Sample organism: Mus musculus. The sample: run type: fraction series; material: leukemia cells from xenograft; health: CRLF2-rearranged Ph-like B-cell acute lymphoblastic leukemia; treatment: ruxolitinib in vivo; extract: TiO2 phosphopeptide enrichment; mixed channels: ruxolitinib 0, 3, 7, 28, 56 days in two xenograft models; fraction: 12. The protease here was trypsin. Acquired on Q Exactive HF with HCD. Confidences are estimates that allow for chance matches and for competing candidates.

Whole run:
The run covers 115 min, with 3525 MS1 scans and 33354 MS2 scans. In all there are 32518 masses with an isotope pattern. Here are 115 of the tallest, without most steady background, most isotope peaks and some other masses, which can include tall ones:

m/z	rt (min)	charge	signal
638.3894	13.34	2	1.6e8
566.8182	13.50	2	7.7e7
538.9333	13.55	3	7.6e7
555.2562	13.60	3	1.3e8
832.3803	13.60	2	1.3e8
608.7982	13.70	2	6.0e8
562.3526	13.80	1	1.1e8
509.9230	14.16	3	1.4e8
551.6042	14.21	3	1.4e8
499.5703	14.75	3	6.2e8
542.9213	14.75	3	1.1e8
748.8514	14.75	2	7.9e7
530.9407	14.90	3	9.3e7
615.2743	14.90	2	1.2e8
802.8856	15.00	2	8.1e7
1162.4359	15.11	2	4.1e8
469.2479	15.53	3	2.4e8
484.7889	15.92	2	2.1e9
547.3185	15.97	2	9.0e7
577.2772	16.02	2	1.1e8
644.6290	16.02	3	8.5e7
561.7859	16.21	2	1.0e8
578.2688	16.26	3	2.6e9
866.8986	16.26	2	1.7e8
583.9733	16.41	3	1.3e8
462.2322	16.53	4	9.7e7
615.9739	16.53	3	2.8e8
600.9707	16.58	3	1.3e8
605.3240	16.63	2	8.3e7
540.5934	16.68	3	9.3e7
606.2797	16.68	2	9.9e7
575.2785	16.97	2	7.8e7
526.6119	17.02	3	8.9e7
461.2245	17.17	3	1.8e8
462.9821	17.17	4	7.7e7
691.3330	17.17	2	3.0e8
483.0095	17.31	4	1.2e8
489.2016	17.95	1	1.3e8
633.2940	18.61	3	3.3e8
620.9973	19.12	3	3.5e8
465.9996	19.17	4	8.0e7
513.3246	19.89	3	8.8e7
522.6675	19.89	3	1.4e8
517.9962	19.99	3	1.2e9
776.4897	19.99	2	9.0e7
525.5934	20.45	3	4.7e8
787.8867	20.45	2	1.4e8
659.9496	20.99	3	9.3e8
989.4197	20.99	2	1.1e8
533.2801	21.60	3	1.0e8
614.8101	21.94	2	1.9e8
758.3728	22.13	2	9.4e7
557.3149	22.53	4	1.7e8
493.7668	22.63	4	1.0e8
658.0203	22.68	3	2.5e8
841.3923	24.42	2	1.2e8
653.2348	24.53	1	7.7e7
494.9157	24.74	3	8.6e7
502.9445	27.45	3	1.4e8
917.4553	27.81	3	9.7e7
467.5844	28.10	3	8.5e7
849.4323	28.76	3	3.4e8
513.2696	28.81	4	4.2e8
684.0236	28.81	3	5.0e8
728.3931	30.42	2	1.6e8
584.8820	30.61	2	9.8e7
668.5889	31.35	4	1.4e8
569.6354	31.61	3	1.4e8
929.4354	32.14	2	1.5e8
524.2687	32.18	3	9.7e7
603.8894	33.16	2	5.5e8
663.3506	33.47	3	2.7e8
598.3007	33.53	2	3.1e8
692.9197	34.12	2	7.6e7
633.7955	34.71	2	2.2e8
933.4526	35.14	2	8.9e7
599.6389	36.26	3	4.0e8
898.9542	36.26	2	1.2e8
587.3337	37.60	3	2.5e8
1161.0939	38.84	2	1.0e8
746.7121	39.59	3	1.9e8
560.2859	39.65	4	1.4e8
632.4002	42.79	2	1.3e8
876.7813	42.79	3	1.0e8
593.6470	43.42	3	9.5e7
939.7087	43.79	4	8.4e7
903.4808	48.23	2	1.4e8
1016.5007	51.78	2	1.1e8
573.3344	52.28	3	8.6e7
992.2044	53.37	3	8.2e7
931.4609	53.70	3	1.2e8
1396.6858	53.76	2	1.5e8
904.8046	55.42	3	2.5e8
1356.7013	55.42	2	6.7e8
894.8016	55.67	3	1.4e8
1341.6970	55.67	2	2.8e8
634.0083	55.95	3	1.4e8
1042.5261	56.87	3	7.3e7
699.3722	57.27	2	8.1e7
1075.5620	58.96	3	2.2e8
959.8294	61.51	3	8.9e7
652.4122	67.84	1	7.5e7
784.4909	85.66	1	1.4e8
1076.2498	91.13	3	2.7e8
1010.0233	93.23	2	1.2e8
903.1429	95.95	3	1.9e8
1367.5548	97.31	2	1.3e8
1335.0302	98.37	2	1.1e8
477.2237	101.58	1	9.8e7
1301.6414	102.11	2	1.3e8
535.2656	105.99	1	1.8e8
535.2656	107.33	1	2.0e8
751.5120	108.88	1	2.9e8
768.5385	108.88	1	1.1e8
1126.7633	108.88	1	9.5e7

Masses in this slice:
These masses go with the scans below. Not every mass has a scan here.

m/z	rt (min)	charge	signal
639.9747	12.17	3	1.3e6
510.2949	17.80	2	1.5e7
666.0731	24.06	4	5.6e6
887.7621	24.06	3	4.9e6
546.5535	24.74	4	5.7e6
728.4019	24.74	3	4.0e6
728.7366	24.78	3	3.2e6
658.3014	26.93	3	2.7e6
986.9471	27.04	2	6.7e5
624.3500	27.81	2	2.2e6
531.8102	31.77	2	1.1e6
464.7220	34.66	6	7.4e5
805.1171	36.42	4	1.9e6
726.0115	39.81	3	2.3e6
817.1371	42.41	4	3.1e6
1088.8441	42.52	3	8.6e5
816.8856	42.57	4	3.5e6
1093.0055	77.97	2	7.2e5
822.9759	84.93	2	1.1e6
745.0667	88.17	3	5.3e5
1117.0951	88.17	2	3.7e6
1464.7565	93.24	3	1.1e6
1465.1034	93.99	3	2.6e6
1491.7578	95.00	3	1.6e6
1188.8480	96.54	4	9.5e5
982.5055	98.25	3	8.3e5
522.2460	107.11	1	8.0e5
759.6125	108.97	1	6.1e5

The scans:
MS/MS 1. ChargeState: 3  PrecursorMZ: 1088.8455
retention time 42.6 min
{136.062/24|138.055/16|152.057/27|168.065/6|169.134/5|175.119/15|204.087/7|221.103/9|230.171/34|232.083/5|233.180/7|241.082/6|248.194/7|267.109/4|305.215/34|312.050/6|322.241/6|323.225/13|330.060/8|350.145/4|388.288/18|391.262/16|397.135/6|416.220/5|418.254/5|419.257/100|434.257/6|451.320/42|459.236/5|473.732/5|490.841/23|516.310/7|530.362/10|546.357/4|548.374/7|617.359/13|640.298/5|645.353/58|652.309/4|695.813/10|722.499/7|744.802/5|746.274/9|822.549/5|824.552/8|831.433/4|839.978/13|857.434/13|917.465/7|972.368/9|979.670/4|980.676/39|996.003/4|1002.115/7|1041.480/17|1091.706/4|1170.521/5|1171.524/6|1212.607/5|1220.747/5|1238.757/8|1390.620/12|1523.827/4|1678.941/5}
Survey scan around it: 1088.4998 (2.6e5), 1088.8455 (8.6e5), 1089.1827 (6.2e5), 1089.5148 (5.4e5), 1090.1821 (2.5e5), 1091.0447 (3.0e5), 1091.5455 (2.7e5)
Fragment assignments:
451.320 → y1 +K[+304.2071]
980.676 → y3 +PK[+304.2071]
490.841 → y3^2+
1238.757 → y5 +EE
1678.941 → y9
839.978 → y9^2+
419.257 → b1 +[+304.2071]-N
516.310 → b2 +P
645.353 → b3 +E
857.434 → b5 +PD
1091.706 → y4-18
546.357 → y4-18^2+
1220.747 → y5-18
1041.480 → b7-98
1170.521 → b8-98
744.802 → b10-98^2+
391.262 → a1
617.359 → a3
267.109 → int(EH)
530.362 → int(PK[+304.2071])
305.215 → tag ion
1171.524 → b8-98 M+1
Possible sequences:
  [+304.2071]-NPEPDS[+79.9663]DEHT[+79.9663]PVEDEEPK[+304.2071]K[+304.2071] 0.99

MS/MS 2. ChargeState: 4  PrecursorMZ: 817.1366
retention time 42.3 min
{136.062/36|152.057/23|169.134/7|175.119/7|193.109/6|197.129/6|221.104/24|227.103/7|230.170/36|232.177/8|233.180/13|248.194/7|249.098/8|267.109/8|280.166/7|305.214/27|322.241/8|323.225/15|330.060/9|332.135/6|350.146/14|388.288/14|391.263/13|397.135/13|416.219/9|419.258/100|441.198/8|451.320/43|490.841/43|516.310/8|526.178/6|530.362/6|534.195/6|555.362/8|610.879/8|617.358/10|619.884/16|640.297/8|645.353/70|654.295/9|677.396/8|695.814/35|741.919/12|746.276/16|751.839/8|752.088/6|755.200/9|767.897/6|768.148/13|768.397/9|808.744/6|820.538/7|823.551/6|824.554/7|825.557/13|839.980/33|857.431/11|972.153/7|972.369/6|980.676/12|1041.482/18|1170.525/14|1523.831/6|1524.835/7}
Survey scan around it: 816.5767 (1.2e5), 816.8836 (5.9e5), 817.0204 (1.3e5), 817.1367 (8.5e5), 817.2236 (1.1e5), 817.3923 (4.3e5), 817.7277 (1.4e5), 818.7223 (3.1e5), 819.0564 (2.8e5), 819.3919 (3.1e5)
Fragment assignments:
451.320 → y1 +K[+304.2071]
980.676 → y3 +PK[+304.2071]
490.841 → y3^2+
555.362 → y4^2+ +E
619.884 → y5^2+ +E
677.396 → y6^2+ +D
741.919 → y7^2+ +E
839.980 → y9^2+ +PV
419.258 → b1 +[+304.2071]-N
516.310 → b2 +P
645.353 → b3 +E
857.431 → b5 +PD
610.879 → y5-18^2+
1041.482 → b7-98
1170.525 → b8-98
654.295 → b9-98^2+
391.263 → a1
617.358 → a3
169.134 → int(PV-28)
197.129 → int(PV)
227.103 → int(PE)
249.098 → int(EH-18)
267.109 → int(EH)
441.198 → int(PVED)
530.362 → int(PK[+304.2071])
305.214 → tag ion
Possible sequences:
  [+304.2071]-NPEPDS[+79.9663]DEHT[+79.9663]PVEDEEPK[+304.2071]K[+304.2071] as its M+1 isotope 0.99

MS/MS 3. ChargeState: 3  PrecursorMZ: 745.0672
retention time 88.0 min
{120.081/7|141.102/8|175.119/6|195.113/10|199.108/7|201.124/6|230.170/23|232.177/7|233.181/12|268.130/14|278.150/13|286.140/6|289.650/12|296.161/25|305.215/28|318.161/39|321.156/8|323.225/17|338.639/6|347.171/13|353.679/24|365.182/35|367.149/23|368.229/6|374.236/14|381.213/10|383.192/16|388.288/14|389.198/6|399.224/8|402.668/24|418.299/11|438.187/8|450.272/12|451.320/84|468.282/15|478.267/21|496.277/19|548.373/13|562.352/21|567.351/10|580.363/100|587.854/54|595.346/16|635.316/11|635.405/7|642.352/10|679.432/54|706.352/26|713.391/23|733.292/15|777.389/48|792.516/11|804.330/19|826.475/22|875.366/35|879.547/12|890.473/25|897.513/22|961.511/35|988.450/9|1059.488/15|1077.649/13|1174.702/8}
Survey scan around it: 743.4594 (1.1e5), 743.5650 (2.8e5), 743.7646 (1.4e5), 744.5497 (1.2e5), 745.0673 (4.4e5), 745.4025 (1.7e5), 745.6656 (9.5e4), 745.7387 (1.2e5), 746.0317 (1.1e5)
Fragment assignments:
451.320 → y1 +K[+304.2071]
580.363 → y2 +E
679.432 → y3 +V
792.516 → y4 +L
879.547 → y5 +S
1077.649 → y7 +PT
1174.702 → y8 +P
587.854 → y8^2+
733.292 → b4
804.330 → b5 +A
875.366 → b6 +A
988.450 → b7 +I
1059.488 → b8 +A
562.352 → y2-18
635.316 → b4-98
706.352 → b5-98
777.389 → b6-98
890.473 → b7-98
961.511 → b8-98
195.113 → int(PP)
199.108 → int(PT)
201.124 → int(SL)
268.130 → int(PTS-18)
278.150 → int(PPT-18)
286.140 → int(PTS)
296.161 → int(PPT)
383.192 → int(PPTS)
399.224 → int(PTSL)
496.277 → int(PPTSL)
595.346 → int(PPTSLV)
305.215 → tag ion
Possible sequences:
  [+304.2071]-S[+79.9663]M[+15.9949]GGAAIAPPTSLVEK[+304.2071] 0.99

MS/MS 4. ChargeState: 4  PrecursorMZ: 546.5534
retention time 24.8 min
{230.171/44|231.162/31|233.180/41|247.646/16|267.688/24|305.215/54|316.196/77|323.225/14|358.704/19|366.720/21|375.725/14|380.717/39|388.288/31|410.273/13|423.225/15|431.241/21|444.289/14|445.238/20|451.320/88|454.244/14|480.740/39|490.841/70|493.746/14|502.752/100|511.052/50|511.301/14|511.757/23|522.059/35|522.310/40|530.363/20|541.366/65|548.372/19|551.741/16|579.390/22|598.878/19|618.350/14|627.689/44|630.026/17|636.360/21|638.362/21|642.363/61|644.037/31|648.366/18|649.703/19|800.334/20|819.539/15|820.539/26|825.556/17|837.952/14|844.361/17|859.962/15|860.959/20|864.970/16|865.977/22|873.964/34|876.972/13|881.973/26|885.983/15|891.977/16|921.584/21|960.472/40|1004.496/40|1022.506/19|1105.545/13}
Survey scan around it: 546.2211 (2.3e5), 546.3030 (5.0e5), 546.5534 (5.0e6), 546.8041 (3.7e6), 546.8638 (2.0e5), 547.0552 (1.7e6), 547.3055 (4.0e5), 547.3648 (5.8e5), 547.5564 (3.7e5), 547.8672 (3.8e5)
Fragment assignments:
451.320 → y1 +K[+304.2071]
490.841 → y3^2+ +PK[+304.2071]
541.366 → y4^2+ +T
598.878 → y5^2+ +D
231.162 → b1^2+ +[+304.2071]-R
551.741 → b6^2+
316.196 → b3-98^2+
380.717 → b4-98^2+
445.238 → b5-98^2+
1004.496 → b6-98
502.752 → b6-98^2+
1105.545 → b7-98
522.059 → p-98^4+
305.215 → tag ion
522.310 → p-98^4+ M+1
Possible sequences:
  [+304.2071]-RTS[+79.9663]EEDTPK[+304.2071]K[+304.2071] 0.85
  [+304.2071]-RT[+79.9663]SEEDTPK[+304.2071]K[+304.2071] 0.15
The peaks do not settle the modification site.

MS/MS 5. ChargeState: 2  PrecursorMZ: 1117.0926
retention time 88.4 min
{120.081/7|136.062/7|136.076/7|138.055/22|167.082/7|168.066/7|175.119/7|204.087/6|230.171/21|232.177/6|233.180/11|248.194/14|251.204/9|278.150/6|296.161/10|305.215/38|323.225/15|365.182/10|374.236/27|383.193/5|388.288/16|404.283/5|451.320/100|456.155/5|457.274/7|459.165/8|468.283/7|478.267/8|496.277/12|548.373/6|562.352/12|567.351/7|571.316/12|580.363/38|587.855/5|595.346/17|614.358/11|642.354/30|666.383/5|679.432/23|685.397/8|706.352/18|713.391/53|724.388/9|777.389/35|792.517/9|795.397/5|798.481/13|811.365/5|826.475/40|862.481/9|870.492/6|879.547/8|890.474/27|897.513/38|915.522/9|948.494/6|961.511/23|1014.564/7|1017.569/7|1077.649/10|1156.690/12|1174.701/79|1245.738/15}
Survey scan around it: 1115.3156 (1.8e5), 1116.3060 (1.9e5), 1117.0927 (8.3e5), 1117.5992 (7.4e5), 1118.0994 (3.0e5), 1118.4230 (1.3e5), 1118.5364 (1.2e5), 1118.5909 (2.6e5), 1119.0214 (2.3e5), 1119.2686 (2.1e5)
The same neutral mass as scan 3, in a different charge state and at about the same time. The peaks in common include scan 3's y1, y2, y3, y4, y5, y7, y8 and y8^2+.
Fragment assignments:
451.320 → y1 +K[+304.2071]
580.363 → y2 +E
679.432 → y3 +V
792.517 → y4 +L
879.547 → y5 +S
1077.649 → y7 +PT
1174.701 → y8 +P
587.855 → y8^2+
1245.738 → y9 +A
562.352 → y2-18
1156.690 → y8-18
706.352 → b5-98
777.389 → b6-98
811.365 → b6-64
890.474 → b7-98
961.511 → b8-98
278.150 → int(PPT-18)
296.161 → int(PPT)
383.193 → int(PPTS)
496.277 → int(PPTSL)
595.346 → int(PPTSLV)
305.215 → tag ion
Possible sequences:
  [+304.2071]-S[+79.9663]M[+15.9949]GGAAIAPPTSLVEK[+304.2071] 0.99

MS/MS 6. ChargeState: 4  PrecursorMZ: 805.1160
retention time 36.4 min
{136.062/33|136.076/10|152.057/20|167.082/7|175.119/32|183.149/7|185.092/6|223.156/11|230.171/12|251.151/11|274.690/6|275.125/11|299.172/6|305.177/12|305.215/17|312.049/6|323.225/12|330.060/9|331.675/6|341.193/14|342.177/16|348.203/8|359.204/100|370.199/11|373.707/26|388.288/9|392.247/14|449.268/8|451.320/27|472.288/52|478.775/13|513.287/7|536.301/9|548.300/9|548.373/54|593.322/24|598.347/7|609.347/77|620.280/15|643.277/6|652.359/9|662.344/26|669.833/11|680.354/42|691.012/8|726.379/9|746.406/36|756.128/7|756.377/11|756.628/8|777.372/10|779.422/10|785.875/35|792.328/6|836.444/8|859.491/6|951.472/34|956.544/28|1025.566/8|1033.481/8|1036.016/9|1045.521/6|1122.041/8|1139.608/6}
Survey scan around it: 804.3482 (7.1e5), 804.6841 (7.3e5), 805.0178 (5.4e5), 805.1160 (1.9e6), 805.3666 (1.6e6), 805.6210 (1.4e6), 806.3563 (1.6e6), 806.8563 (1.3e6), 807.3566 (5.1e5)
Fragment assignments:
175.119 → y1 +R
359.204 → y3 +PS
472.288 → y4 +I
609.347 → y5 +H
305.177 → y5^2+
746.406 → y6 +H
373.707 → y6^2+
859.491 → y7 +I
956.544 → y8 +P
478.775 → y8^2+
392.247 → b1 +[+304.2071]-S
449.268 → b2 +G
536.301 → b3 +S
593.322 → b4 +G
680.354 → b5 +S
779.422 → b6 +V
836.444 → b7 +G
341.193 → y3-18
342.177 → y3-17
1025.566 → y9-98
513.287 → y9-98^2+
1139.608 → y10-98
726.379 → y13-98^2+
662.344 → b5-18
652.359 → a5
167.082 → int(PS-18)
185.092 → int(PS)
223.156 → int(IH-28)
251.151 → int(IH)
275.125 → int(HH)
348.203 → int(PIH)
598.347 → int(PIHHI)
136.076 → imm. Y
305.215 → tag ion
Possible sequences:
  [+304.2071]-SGSGSVGNGSSRYS[+79.9663]PSQNS[+79.9663]PIHHIPSR as its M+1 isotope 0.45
  [+304.2071]-SGSGSVGNGSS[+79.9663]RYSPSQNS[+79.9663]PIHHIPSR as its M+1 isotope 0.15
  [+304.2071]-SGSGSVGNGS[+79.9663]SRYSPSQNS[+79.9663]PIHHIPSR as its M+1 isotope 0.15
  [+304.2071]-SGSGSVGNGSSRY[+79.9663]SPSQNS[+79.9663]PIHHIPSR as its M+1 isotope 0.05
  none of these 0.20
The peaks do not settle the modification site.

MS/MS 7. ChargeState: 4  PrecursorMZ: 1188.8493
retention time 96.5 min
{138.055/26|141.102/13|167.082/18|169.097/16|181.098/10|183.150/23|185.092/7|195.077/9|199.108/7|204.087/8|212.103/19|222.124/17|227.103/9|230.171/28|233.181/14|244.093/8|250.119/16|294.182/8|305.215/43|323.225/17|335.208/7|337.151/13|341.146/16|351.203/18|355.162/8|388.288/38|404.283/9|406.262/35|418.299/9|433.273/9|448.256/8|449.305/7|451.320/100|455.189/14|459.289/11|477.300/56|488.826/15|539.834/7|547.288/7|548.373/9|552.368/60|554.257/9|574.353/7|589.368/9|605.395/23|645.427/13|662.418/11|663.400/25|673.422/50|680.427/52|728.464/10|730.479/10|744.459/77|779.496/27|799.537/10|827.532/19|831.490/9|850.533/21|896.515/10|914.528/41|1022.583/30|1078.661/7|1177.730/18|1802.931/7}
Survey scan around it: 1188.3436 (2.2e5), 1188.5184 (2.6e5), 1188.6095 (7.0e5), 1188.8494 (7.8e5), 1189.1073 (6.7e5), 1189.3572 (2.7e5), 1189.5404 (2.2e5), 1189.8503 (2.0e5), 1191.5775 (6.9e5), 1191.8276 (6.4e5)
Fragment assignments:
451.320 → y1 +K[+304.2071]
552.368 → y2 +T
680.427 → y3 +Q
779.496 → y4 +V
850.533 → y5 +A
1022.583 → y7 +GD
406.262 → b1 +[+304.2071]-T
477.300 → b2 +A
574.353 → b3 +P
673.422 → b4 +V
662.418 → y3-18
663.400 → y3-17
459.289 → b2-18
449.305 → a2
645.427 → a4
244.093 → int(AGD)
341.146 → int(EPN)
455.189 → int(PNEN)
728.464 → int(PPTK[+304.2071])
730.479 → int(PTK[+304.2071]V)
827.532 → int(PPTK[+304.2071]V)
305.215 → tag ion
Possible sequences:
  [+304.2071]-TAPVTS[+79.9663]T[+79.9663]PSSTPIPALS[+79.9663]PPTK[+304.2071]VPEPNENAGDAVQTK[+304.2071] 0.10
  [+304.2071]-TAPVTS[+79.9663]T[+79.9663]PSST[+79.9663]PIPALSPPTK[+304.2071]VPEPNENAGDAVQTK[+304.2071] 0.10
  [+304.2071]-TAPVTST[+79.9663]PSST[+79.9663]PIPALS[+79.9663]PPTK[+304.2071]VPEPNENAGDAVQTK[+304.2071] 0.10
  [+304.2071]-TAPVT[+79.9663]ST[+79.9663]PSSTPIPALS[+79.9663]PPTK[+304.2071]VPEPNENAGDAVQTK[+304.2071] 0.05
  none of these 0.65
The peaks do not settle the modification site.

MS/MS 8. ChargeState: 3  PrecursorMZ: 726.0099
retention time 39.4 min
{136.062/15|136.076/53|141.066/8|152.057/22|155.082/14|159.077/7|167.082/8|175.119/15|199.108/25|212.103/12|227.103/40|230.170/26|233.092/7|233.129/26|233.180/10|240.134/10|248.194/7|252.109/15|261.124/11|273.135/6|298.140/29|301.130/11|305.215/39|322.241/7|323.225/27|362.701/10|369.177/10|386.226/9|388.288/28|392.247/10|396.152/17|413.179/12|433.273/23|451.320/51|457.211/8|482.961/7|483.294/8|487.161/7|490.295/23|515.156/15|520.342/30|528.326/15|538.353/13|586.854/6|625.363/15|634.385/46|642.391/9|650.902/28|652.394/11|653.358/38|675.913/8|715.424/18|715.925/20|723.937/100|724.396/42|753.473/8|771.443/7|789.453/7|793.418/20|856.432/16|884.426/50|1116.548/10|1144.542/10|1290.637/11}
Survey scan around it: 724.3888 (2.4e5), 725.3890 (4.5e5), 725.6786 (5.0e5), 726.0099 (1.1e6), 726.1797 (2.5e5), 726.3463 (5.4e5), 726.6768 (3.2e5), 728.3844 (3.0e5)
Fragment assignments:
451.320 → y1 +K[+304.2071]
433.273 → b1 +[+304.2071]-Q
490.295 → b2 +G
653.358 → b3 +Y
724.396 → b4 +A
884.426 → b5 +C[+57.0215]
1144.542 → b7 +PY
520.342 → y2-98
634.385 → y3-98
771.443 → y4-98
386.226 → y4-98^2+
625.363 → a3
856.432 → a5
1116.548 → a7
136.076 → imm. Y
305.215 → tag ion
Possible sequences:
  [+304.2071]-QGYAC[+57.0215]PYYHNS[+79.9663]K[+304.2071] 0.55
  [+304.2071]-QGYAC[+57.0215]PYY[+79.9663]HNSK[+304.2071] 0.40
The peaks do not settle the modification site.

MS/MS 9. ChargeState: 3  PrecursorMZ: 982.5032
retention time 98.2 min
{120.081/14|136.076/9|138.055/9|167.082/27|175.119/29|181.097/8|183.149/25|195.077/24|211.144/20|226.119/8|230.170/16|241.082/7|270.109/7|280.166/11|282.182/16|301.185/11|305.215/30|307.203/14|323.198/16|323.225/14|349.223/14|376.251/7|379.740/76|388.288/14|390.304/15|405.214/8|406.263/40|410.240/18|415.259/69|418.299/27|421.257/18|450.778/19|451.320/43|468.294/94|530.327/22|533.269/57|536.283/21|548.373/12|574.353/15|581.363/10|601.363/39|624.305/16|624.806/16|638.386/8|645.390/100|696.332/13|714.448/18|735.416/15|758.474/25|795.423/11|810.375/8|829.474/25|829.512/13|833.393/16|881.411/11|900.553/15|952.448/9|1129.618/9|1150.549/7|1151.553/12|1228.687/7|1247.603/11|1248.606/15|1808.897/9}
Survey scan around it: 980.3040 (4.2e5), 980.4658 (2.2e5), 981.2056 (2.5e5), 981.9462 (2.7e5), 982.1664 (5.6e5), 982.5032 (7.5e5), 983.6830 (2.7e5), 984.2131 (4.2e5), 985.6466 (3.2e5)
Fragment assignments:
175.119 → y1 +R
533.269 → y5
696.332 → y6 +Y
810.375 → y7 +N
881.411 → y8 +A
952.448 → y9 +A
1150.549 → y11 +PT
1247.603 → y12 +P
624.305 → y12^2+
406.263 → b1 +[+304.2071]-T
574.353 → b3 +PA
645.390 → b4 +A
758.474 → b5 +L
829.512 → b6 +A
900.553 → b7 +A
136.076 → imm. Y
305.215 → tag ion
624.806 → y12^2+ M+1
1151.553 → y11 M+1
1248.606 → y12 M+1
Possible sequences:
  [+304.2071]-TPAALAALS[+79.9663]LTGSGTPPTAANYPSSSR as its M+2 isotope 0.60
  [+304.2071]-TPAALAALSLTGSGT[+79.9663]PPTAANYPSSSR as its M+2 isotope 0.20
  [+304.2071]-TPAALAALSLT[+79.9663]GSGTPPTAANYPSSSR as its M+2 isotope 0.10
  [+304.2071]-TPAALAALSLTGS[+79.9663]GTPPTAANYPSSSR as its M+2 isotope 0.10
The peaks do not settle the modification site.

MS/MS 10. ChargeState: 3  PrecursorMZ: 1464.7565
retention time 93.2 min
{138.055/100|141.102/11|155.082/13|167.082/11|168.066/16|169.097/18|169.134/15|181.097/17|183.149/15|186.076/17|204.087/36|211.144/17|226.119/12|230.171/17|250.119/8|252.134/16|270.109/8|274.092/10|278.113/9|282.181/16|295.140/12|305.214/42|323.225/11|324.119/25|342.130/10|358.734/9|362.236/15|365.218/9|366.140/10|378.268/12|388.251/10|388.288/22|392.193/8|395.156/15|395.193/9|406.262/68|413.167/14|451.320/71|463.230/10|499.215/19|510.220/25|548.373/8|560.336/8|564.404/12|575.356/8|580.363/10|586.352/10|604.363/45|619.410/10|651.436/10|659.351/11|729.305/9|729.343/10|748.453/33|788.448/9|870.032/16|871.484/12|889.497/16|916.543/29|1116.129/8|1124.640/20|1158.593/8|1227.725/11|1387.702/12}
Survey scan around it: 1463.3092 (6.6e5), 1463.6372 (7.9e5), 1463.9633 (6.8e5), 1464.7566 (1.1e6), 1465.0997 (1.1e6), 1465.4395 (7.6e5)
Fragment assignments:
451.320 → y1 +K[+304.2071]
564.404 → y2 +L
651.436 → y3 +S
870.032 → y10^2+
1124.640 → y15^2+
406.262 → b1 +[+304.2071]-T
604.363 → b3 +PT
788.448 → b5 +PS
889.497 → b6 +T
1158.593 → b9 +PGD
1387.702 → b11 +TQ
748.453 → y4-17
1116.129 → y15-17^2+
586.352 → b3-18
871.484 → b6-18
378.268 → a1
270.109 → int(PGD)
365.218 → int(PAPV)
395.193 → int(PPAE)
413.167 → int(PAED)
499.215 → int(PGDTQ)
510.220 → int(PPAED)
305.214 → tag ion
Possible sequences:
  [+304.2071]-TPTPSTPGDTQPN[+0.9840]T[+79.9663]PAPVPPAEDGIK[+304.2071]IEENSLK[+304.2071] 0.65
  [+304.2071]-TPTPSTPGDTQPNT[+79.9663]PAPVPPAEDGIK[+304.2071]IEENSLK[+304.2071] as its M+1 isotope 0.25
  none of these 0.10
Either deamidation, or the instrument picked a heavier isotope.

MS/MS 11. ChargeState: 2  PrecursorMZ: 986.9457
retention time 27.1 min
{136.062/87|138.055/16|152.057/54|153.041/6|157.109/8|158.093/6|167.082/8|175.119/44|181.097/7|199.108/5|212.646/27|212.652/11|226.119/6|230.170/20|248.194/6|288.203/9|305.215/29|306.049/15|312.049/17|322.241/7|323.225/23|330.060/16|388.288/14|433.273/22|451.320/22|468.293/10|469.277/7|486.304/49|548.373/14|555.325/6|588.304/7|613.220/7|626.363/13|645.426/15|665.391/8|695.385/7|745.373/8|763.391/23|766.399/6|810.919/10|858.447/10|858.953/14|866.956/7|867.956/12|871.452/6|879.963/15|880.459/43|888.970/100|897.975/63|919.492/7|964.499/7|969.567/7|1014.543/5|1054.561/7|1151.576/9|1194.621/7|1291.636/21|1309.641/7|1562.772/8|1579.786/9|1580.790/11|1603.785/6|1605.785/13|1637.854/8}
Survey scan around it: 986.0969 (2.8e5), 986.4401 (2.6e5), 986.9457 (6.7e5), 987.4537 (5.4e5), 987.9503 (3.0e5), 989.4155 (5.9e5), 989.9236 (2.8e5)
Fragment assignments:
175.119 → y1 +R
288.203 → y2 +L
486.304 → y4 +PT
433.273 → b1 +[+304.2071]-Q
763.391 → b4 +QSD
919.492 → b5 +R
157.109 → y1-18
158.093 → y1-17
468.293 → y4-18
469.277 → y4-17
555.325 → y5-98
626.363 → y6-98
745.373 → b4-18
1151.576 → b7-98
305.215 → tag ion
Possible sequences:
  [+304.2071]-QQSDRYS[+79.9663]AS[+79.9663]PTLR 0.95

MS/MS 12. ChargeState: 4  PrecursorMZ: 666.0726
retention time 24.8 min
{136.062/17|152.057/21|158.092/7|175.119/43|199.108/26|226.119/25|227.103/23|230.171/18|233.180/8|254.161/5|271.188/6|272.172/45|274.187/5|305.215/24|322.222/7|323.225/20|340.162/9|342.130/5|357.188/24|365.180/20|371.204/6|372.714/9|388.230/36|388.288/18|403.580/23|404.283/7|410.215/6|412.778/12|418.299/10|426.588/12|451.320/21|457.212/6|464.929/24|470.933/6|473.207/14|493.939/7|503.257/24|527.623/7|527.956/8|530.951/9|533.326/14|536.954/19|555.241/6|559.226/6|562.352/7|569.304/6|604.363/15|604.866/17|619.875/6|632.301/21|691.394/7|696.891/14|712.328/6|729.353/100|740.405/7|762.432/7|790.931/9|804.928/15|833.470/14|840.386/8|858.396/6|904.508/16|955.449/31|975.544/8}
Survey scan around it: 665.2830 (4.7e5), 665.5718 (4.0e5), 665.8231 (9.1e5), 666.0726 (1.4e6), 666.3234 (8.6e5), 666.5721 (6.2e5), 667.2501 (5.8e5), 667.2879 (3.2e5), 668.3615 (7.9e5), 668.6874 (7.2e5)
Fragment assignments:
175.119 → y1 +R
274.187 → y2 +V
388.230 → y3 +N
503.257 → y4 +D
632.301 → y5 +E
729.353 → y6 +P
365.180 → y6^2+
858.396 → y7 +E
955.449 → y8 +P
322.222 → b3^3+ +[+304.2071]-RK[+304.2071]A
604.866 → b5^2+ +ED
403.580 → b5^3+
158.092 → y1-17
371.204 → y3-17
712.328 → y6-17
840.386 → y7-18
696.891 → b7-98^2+
740.405 → b8-98^2+
804.928 → b9-98^2+
342.130 → int(PED)
555.241 → int(PEDNV)
305.215 → tag ion
Possible sequences:
  [+304.2071]-RK[+304.2071]AEDS[+79.9663]DSEPEPEDNVR 0.90
  [+304.2071]-RK[+304.2071]AEDSDS[+79.9663]EPEPEDNVR 0.05
The peaks do not settle the modification site.

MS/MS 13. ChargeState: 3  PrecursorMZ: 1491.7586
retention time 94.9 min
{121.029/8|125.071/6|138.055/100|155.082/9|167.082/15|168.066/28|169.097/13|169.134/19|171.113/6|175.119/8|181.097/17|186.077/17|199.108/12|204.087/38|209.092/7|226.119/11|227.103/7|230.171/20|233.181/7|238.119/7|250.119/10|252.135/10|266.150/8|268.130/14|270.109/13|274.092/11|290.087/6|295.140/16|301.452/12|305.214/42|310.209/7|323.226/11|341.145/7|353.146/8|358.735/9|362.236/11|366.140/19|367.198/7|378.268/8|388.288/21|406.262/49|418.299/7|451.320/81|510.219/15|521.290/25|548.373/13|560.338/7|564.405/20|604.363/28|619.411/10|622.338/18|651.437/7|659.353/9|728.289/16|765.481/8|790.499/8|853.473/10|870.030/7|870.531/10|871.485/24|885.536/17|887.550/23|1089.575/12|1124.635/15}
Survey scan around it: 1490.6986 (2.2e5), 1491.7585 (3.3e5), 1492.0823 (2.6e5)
Fragment assignments:
451.320 → y1 +K[+304.2071]
564.405 → y2 +L
651.437 → y3 +S
765.481 → y4 +N
870.030 → y10^2+
1124.635 → y15^2+
406.262 → b1 +[+304.2071]-T
604.363 → b3 +PT
871.485 → b6-98
378.268 → a1
266.150 → int(PAP)
270.109 → int(PGD)
510.219 → int(PPAED)
305.214 → tag ion
870.531 → y10^2+ M+1
Possible sequences:
  [+304.2071]-TPTPST[+79.9663]PGDTQPNT[+79.9663]PAPVPPAEDGIK[+304.2071]IEENSLK[+304.2071] as its M+2 isotope 0.40
  [+304.2071]-TPTPST[+79.9663]PGDT[+79.9663]QPNTPAPVPPAEDGIK[+304.2071]IEENSLK[+304.2071] as its M+2 isotope 0.20
  [+304.2071]-TPTPS[+79.9663]TPGDTQPNT[+79.9663]PAPVPPAEDGIK[+304.2071]IEENSLK[+304.2071] as its M+2 isotope 0.15
  [+304.2071]-TPTPS[+79.9663]TPGDT[+79.9663]QPNTPAPVPPAEDGIK[+304.2071]IEENSLK[+304.2071] as its M+2 isotope 0.05
  none of these 0.20
The peaks do not settle the modification site.

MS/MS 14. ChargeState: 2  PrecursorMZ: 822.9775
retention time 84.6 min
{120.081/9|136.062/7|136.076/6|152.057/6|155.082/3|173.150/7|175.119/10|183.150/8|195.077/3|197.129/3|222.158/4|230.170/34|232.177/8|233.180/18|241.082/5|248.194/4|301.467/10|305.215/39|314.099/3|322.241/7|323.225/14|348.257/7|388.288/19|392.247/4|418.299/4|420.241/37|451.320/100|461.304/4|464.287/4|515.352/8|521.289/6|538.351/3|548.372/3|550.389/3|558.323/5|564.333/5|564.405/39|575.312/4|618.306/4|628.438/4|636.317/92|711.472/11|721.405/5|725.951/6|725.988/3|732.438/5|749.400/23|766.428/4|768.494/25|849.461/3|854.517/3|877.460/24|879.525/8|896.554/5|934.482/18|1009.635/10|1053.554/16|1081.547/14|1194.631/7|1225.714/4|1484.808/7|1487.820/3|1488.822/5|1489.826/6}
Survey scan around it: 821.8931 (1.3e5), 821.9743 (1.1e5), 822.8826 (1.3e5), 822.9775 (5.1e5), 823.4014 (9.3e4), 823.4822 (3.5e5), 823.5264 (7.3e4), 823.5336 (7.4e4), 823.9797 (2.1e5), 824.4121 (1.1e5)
Fragment assignments:
451.320 → y1 +K[+304.2071]
564.405 → y2 +L
711.472 → y3 +F
768.494 → y4 +G
896.554 → y5 +Q
1009.635 → y6 +I
1225.714 → y8 +TD
420.241 → b1 +[+304.2071]-D
521.289 → b2 +T
636.317 → b3 +D
749.400 → b4 +I
877.460 → b5 +Q
934.482 → b6 +G
1081.547 → b7 +F
1194.631 → b8 +L
879.525 → y5-17
618.306 → b3-18
392.247 → a1
721.405 → a4
849.461 → a5
1053.554 → a7
120.081 → imm. F
305.215 → tag ion
Possible sequences:
  [+304.2071]-DTDIQGFLK[+304.2071] 0.99

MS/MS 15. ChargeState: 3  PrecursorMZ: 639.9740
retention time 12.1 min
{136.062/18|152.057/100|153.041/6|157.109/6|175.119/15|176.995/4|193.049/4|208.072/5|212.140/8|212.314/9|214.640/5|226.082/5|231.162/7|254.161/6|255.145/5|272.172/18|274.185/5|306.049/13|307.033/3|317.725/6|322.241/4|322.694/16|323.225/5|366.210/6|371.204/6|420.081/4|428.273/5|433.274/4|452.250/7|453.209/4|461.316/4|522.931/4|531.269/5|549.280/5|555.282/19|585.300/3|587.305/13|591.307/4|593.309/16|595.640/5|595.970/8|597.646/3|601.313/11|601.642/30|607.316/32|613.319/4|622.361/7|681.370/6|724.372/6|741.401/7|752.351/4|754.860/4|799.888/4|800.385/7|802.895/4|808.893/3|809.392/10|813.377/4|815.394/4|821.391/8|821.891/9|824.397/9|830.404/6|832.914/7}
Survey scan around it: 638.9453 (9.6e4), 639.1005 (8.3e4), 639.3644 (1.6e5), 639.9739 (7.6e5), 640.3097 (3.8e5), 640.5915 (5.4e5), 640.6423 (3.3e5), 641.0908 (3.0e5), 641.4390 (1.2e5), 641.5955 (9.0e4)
Fragment assignments:
175.119 → y1 +R
272.172 → y2 +P
428.273 → y3 +R
214.640 → y3^2+
741.401 → y6 +PSE
371.204 → y6^2+
461.316 → b1 +[+304.2071]-R
231.162 → b1^2+
157.109 → y1-18
254.161 → y2-18
255.145 → y2-17
724.372 → y6-17
322.694 → b3-98^2+
366.210 → b4-98^2+
607.316 → p-98^3+
Possible sequences:
  [+304.2071]-RNS[+79.9663]SSSSSPSERPR 0.70
  [+304.2071]-RNSS[+79.9663]SSSSPSERPR 0.10
  [+304.2071]-RNSSSSSS[+79.9663]PSERPR 0.10
The peaks do not settle the modification site.

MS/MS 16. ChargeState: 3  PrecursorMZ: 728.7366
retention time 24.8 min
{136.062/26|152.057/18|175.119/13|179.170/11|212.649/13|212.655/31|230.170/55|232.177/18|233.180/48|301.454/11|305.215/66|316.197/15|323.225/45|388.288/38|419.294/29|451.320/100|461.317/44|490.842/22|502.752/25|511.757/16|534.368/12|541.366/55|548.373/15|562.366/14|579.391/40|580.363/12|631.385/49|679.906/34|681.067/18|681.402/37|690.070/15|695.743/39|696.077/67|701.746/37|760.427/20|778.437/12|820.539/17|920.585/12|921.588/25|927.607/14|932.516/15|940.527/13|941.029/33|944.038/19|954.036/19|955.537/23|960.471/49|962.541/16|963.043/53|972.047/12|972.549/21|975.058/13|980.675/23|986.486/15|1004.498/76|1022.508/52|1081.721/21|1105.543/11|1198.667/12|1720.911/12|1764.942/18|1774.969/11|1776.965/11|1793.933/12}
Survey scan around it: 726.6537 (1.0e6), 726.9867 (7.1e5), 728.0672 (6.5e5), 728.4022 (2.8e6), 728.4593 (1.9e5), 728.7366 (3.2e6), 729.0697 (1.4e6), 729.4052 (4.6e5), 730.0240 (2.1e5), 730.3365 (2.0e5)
Fragment assignments:
451.320 → y1 +K[+304.2071]
980.675 → y3 +PK[+304.2071]
490.842 → y3^2+
1081.721 → y4 +T
541.366 → y4^2+
461.317 → b1 +[+304.2071]-R
562.366 → b2 +T
631.385 → b3-98
316.197 → b3-98^2+
760.427 → b4-98
1004.498 → b6-98
502.752 → b6-98^2+
1105.543 → b7-98
534.368 → a2
695.743 → p-98^3+
305.215 → tag ion
696.077 → p-98^3+ M+1
Possible sequences:
  [+304.2071]-RTS[+79.9663]EEDTPK[+304.2071]K[+304.2071] as its M+1 isotope 0.80
  none of these 0.20

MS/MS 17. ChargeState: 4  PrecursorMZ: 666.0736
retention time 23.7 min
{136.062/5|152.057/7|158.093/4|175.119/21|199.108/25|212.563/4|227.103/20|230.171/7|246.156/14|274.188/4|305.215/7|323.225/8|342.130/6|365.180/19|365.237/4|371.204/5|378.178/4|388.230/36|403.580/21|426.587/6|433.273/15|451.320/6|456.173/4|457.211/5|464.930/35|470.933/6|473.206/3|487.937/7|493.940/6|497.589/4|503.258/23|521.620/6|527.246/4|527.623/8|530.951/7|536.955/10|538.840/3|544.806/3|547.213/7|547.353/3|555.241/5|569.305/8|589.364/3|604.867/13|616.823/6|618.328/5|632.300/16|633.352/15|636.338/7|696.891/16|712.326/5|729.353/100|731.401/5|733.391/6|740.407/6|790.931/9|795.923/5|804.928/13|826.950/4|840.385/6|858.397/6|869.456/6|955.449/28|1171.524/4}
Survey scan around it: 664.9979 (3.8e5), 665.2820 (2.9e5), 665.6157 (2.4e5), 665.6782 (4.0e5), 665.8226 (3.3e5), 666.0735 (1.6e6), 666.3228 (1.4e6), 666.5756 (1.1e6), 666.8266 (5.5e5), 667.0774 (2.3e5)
The same precursor as scan 12. The peaks in common include scan 12's y2, y3, y4, y5, y6, y6^2+, y7 and y8.
Fragment assignments:
175.119 → y1 +R
274.188 → y2 +V
388.230 → y3 +N
503.258 → y4 +D
632.300 → y5 +E
729.353 → y6 +P
365.180 → y6^2+
858.397 → y7 +E
955.449 → y8 +P
1171.524 → y10 +SE
547.353 → b4^2+
365.237 → b4^3+
604.867 → b5^2+ +D
403.580 → b5^3+
497.589 → b7^3+ +S[+79.9663]D
158.093 → y1-17
371.204 → y3-17
712.326 → y6-17
840.385 → y7-18
538.840 → b4-17^2+
696.891 → b7-98^2+
740.407 → b8-98^2+
804.928 → b9-98^2+
199.108 → int(EP-28)
227.103 → int(EP)
342.130 → int(PED)
456.173 → int(PEDN)
555.241 → int(PEDNV)
305.215 → tag ion
Possible sequences:
  [+304.2071]-RK[+304.2071]AEDS[+79.9663]DSEPEPEDNVR 0.98

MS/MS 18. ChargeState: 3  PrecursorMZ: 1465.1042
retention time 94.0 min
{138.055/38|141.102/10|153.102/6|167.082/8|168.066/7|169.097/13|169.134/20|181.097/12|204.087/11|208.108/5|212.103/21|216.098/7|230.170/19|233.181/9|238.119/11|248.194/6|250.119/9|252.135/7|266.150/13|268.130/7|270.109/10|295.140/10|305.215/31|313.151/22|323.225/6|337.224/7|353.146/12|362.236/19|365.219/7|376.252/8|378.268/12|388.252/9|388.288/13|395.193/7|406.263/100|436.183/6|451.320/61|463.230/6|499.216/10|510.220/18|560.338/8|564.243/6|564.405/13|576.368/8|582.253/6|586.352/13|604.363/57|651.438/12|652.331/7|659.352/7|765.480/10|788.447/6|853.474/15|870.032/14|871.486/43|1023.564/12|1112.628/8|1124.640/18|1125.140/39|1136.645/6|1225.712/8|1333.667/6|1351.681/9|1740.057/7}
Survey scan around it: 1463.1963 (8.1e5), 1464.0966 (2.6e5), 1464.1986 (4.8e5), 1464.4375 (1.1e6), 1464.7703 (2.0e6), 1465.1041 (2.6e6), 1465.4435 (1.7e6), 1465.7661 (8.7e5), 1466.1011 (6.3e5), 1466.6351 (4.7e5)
Fragment assignments:
451.320 → y1 +K[+304.2071]
564.405 → y2 +L
651.438 → y3 +S
765.480 → y4 +N
1023.564 → y6 +EE
1136.645 → y7 +I
870.032 → y10^2+ +GIK[+304.2071]
1124.640 → y15^2+
406.263 → b1 +[+304.2071]-T
604.363 → b3 +PT
788.447 → b5 +PS
586.352 → b3-18
871.486 → b6-98
378.268 → a1
576.368 → a3
141.102 → int(PA-28)
169.097 → int(PA)
212.103 → int(PN)
216.098 → int(NT)
266.150 → int(PAP)
270.109 → int(PGD)
295.140 → int(PNT-18)
313.151 → int(PNT)
365.219 → int(PAPV)
395.193 → int(PPAE)
499.216 → int(PGDTQ)
510.220 → int(PPAED)
305.215 → tag ion
1125.140 → y15^2+ M+1
Possible sequences:
  [+304.2071]-TPTPST[+79.9663]PGDTQPNTPAPVPPAEDGIK[+304.2071]IEENSLK[+304.2071] as its M+2 isotope 0.80
  none of these 0.20

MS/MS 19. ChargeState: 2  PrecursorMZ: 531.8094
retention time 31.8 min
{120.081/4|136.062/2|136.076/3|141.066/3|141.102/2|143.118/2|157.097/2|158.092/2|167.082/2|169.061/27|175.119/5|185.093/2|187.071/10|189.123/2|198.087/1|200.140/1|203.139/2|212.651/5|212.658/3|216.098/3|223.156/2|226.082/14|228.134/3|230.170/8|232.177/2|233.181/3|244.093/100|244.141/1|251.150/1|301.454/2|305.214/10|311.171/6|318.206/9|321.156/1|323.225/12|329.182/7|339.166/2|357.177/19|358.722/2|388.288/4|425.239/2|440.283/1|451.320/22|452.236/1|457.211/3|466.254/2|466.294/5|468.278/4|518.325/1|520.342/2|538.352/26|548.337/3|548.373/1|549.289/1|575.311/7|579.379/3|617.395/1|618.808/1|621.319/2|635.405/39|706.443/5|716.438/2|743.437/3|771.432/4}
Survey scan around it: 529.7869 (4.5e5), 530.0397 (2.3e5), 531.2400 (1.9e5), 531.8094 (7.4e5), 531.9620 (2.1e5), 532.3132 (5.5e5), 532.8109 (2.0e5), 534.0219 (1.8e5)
Fragment assignments:
451.320 → y1 +K[+304.2071]
538.352 → y2 +S
635.405 → y3 +P
706.443 → y4 +A
187.071 → b2 +[+42.0106]-SG
244.093 → b3 +G
357.177 → b4 +L
520.342 → y2-18
617.395 → y3-18
169.061 → b2-18
226.082 → b3-18
339.166 → b4-18
216.098 → a3
329.182 → a4
157.097 → int(PS-28)
167.082 → int(PS-18)
185.093 → int(PS)
228.134 → int(GGL)
305.214 → tag ion
Possible sequences:
  [+42.0106]-SGGLAPSK[+304.2071] 0.99

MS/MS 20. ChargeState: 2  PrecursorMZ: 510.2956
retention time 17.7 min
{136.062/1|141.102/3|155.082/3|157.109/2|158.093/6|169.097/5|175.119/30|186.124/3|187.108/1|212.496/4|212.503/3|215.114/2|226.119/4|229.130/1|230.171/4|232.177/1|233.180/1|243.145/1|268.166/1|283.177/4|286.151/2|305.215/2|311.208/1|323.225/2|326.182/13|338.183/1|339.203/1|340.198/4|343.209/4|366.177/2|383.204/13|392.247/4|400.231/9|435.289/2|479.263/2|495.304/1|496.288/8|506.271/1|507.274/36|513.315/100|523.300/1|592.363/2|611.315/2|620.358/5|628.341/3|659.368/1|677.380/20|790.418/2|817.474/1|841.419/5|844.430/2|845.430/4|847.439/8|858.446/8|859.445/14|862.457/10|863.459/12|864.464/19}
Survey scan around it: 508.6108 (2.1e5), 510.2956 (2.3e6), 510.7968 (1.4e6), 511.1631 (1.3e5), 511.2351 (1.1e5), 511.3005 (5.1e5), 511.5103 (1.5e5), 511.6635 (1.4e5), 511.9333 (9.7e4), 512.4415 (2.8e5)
Fragment assignments:
175.119 → y1 +R
343.209 → y3 +PA
400.231 → y4 +G
513.315 → y5 +I
628.341 → y6 +D
392.247 → b1 +[+304.2071]-S
507.274 → b2 +D
620.358 → b3 +I
677.380 → b4 +G
157.109 → y1-18
158.093 → y1-17
229.130 → y2-17
326.182 → y3-17
383.204 → y4-17
496.288 → y5-17
611.315 → y6-17
659.368 → b4-18
592.363 → a3
141.102 → int(PA-28)
155.082 → int(GP)
169.097 → int(PA)
226.119 → int(GPA)
268.166 → int(IGP)
339.203 → int(IGPA)
305.215 → tag ion
Possible sequences:
  [+304.2071]-SDIGPAR 0.99

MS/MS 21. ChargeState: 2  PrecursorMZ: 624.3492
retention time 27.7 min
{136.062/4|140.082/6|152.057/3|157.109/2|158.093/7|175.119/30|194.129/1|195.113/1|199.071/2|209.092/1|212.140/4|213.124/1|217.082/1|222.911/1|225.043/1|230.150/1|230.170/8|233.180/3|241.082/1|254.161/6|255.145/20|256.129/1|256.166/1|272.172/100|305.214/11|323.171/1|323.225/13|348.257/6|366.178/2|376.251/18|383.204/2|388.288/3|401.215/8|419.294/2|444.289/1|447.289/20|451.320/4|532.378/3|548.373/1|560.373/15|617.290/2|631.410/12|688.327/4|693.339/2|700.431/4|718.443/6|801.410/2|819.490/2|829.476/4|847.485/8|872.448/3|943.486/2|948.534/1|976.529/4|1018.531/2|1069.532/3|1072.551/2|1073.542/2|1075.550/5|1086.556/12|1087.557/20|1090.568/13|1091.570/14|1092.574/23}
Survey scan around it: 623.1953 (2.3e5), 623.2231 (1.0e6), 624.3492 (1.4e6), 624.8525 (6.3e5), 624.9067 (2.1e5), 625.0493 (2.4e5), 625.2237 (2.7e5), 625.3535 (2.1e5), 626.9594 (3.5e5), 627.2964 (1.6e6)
Fragment assignments:
175.119 → y1 +R
272.172 → y2 +P
401.215 → y3 +E
617.290 → y5 +SE
688.327 → y6 +A
801.410 → y7 +L
872.448 → y8 +A
376.251 → b1 +[+304.2071]-A
447.289 → b2 +A
560.373 → b3 +L
631.410 → b4 +A
718.443 → b5 +S
847.485 → b6 +E
976.529 → b7 +E
157.109 → y1-18
158.093 → y1-17
254.161 → y2-18
255.145 → y2-17
383.204 → y3-18
700.431 → b5-18
829.476 → b6-18
348.257 → a1
419.294 → a2
532.378 → a3
819.490 → a6
948.534 → a7
199.071 → int(SE-18)
217.082 → int(SE)
256.166 → int(ALA)
305.214 → tag ion
Possible sequences:
  [+304.2071]-AALASEEPR 0.99

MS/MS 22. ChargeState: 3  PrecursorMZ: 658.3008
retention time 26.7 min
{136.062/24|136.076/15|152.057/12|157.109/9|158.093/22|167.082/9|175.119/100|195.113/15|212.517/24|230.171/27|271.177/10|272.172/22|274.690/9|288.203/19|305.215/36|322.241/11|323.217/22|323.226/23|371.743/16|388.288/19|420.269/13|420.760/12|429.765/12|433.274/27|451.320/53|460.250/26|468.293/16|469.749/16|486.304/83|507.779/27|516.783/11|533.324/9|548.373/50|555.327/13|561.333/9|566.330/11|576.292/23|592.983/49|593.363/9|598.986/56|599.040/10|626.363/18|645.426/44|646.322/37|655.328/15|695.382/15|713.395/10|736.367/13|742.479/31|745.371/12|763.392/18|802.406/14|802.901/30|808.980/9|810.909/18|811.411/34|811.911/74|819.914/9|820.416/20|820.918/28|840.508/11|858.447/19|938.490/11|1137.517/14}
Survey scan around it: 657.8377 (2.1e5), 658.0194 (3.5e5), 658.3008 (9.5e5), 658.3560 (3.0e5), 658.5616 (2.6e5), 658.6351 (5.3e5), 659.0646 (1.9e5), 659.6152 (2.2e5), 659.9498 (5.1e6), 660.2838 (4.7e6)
Fragment assignments:
175.119 → y1 +R
288.203 → y2 +L
486.304 → y4 +PT
433.274 → b1 +[+304.2071]-Q
561.333 → b2 +Q
763.392 → b4 +SD
460.250 → b5^2+ +R
157.109 → y1-18
158.093 → y1-17
271.177 → y2-17
468.293 → y4-18
555.327 → y5-98
626.363 → y6-98
713.395 → y7-98
136.076 → imm. Y
305.215 → tag ion
Possible sequences:
  [+304.2071]-QQSDRY[+79.9663]SAS[+79.9663]PTLR 0.35
  [+304.2071]-QQS[+79.9663]DRYSAS[+79.9663]PTLR 0.30
  [+304.2071]-QQSDRYS[+79.9663]AS[+79.9663]PTLR 0.30
The peaks do not settle the modification site.

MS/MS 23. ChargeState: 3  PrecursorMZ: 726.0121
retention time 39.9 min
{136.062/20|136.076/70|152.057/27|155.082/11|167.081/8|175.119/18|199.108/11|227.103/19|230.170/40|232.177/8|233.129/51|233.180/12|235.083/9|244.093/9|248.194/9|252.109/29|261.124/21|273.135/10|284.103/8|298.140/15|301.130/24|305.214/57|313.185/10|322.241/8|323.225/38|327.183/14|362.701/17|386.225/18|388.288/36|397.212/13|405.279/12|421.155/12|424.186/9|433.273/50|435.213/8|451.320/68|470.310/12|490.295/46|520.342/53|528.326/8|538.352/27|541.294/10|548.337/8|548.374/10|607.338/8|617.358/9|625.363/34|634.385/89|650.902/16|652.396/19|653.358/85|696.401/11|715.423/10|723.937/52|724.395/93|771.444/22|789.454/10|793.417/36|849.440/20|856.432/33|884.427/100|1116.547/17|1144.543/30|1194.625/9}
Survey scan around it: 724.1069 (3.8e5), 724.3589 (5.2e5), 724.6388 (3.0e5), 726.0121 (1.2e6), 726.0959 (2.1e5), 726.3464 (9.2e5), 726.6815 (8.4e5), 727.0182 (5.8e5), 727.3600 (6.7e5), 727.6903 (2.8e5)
Fragment assignments:
451.320 → y1 +K[+304.2071]
435.213 → y4^2+ +HNS[+79.9663]
433.273 → b1 +[+304.2071]-Q
490.295 → b2 +G
653.358 → b3 +Y
724.395 → b4 +A
884.427 → b5 +C[+57.0215]
1144.543 → b7 +PY
520.342 → y2-98
634.385 → y3-98
771.444 → y4-98
386.225 → y4-98^2+
1194.625 → y7-98
405.279 → a1
625.363 → a3
696.401 → a4
856.432 → a5
1116.547 → a7
233.129 → int(PY-28)
252.109 → int(HN)
261.124 → int(PY)
273.135 → int(YH-28)
301.130 → int(YH)
421.155 → int(C[+57.0215]PY)
424.186 → int(PYY)
136.076 → imm. Y
305.214 → tag ion
Possible sequences:
  [+304.2071]-QGYAC[+57.0215]PYYHNS[+79.9663]K[+304.2071] 0.99

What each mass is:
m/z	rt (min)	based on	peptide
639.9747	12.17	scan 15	[+304.2071]-RNS[+79.9663]SSSSSPSERPR (site uncertain)
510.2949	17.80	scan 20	[+304.2071]-SDIGPAR
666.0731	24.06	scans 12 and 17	[+304.2071]-RK[+304.2071]AEDS[+79.9663]DSEPEPEDNVR
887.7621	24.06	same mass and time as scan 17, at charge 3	[+304.2071]-RK[+304.2071]AEDS[+79.9663]DSEPEPEDNVR
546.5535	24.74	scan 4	[+304.2071]-RTS[+79.9663]EEDTPK[+304.2071]K[+304.2071] (site uncertain)
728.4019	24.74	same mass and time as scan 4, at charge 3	[+304.2071]-RTS[+79.9663]EEDTPK[+304.2071]K[+304.2071] (site uncertain)
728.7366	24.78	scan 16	[+304.2071]-RTS[+79.9663]EEDTPK[+304.2071]K[+304.2071] as its M+1 isotope (uncertain)
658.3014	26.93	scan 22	[+304.2071]-QQSDRY[+79.9663]SAS[+79.9663]PTLR (site uncertain)
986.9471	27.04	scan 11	[+304.2071]-QQSDRYS[+79.9663]AS[+79.9663]PTLR
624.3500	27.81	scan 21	[+304.2071]-AALASEEPR
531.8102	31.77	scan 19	[+42.0106]-SGGLAPSK[+304.2071]
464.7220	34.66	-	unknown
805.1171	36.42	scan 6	[+304.2071]-SGSGSVGNGSSRYS[+79.9663]PSQNS[+79.9663]PIHHIPSR as its M+1 isotope (site uncertain)
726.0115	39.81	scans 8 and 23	[+304.2071]-QGYAC[+57.0215]PYYHNS[+79.9663]K[+304.2071]
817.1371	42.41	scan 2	[+304.2071]-NPEPDS[+79.9663]DEHT[+79.9663]PVEDEEPK[+304.2071]K[+304.2071] as its M+1 isotope
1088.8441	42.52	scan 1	[+304.2071]-NPEPDS[+79.9663]DEHT[+79.9663]PVEDEEPK[+304.2071]K[+304.2071]
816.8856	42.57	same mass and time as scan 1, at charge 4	[+304.2071]-NPEPDS[+79.9663]DEHT[+79.9663]PVEDEEPK[+304.2071]K[+304.2071]
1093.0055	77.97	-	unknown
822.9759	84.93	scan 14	[+304.2071]-DTDIQGFLK[+304.2071]
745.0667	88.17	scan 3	[+304.2071]-S[+79.9663]M[+15.9949]GGAAIAPPTSLVEK[+304.2071]
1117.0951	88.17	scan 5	[+304.2071]-S[+79.9663]M[+15.9949]GGAAIAPPTSLVEK[+304.2071]
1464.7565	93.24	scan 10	[+304.2071]-TPTPSTPGDTQPN[+0.9840]T[+79.9663]PAPVPPAEDGIK[+304.2071]IEENSLK[+304.2071] (uncertain)
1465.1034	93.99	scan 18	[+304.2071]-TPTPST[+79.9663]PGDTQPNTPAPVPPAEDGIK[+304.2071]IEENSLK[+304.2071] as its M+2 isotope (uncertain)
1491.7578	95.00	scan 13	[+304.2071]-TPTPST[+79.9663]PGDTQPNT[+79.9663]PAPVPPAEDGIK[+304.2071]IEENSLK[+304.2071] as its M+2 isotope (site uncertain)
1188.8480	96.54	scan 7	[+304.2071]-TAPVTS[+79.9663]T[+79.9663]PSSTPIPALS[+79.9663]PPTK[+304.2071]VPEPNENAGDAVQTK[+304.2071] (only a guess)
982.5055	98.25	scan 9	[+304.2071]-TPAALAALS[+79.9663]LTGSGTPPTAANYPSSSR as its M+2 isotope (site uncertain)
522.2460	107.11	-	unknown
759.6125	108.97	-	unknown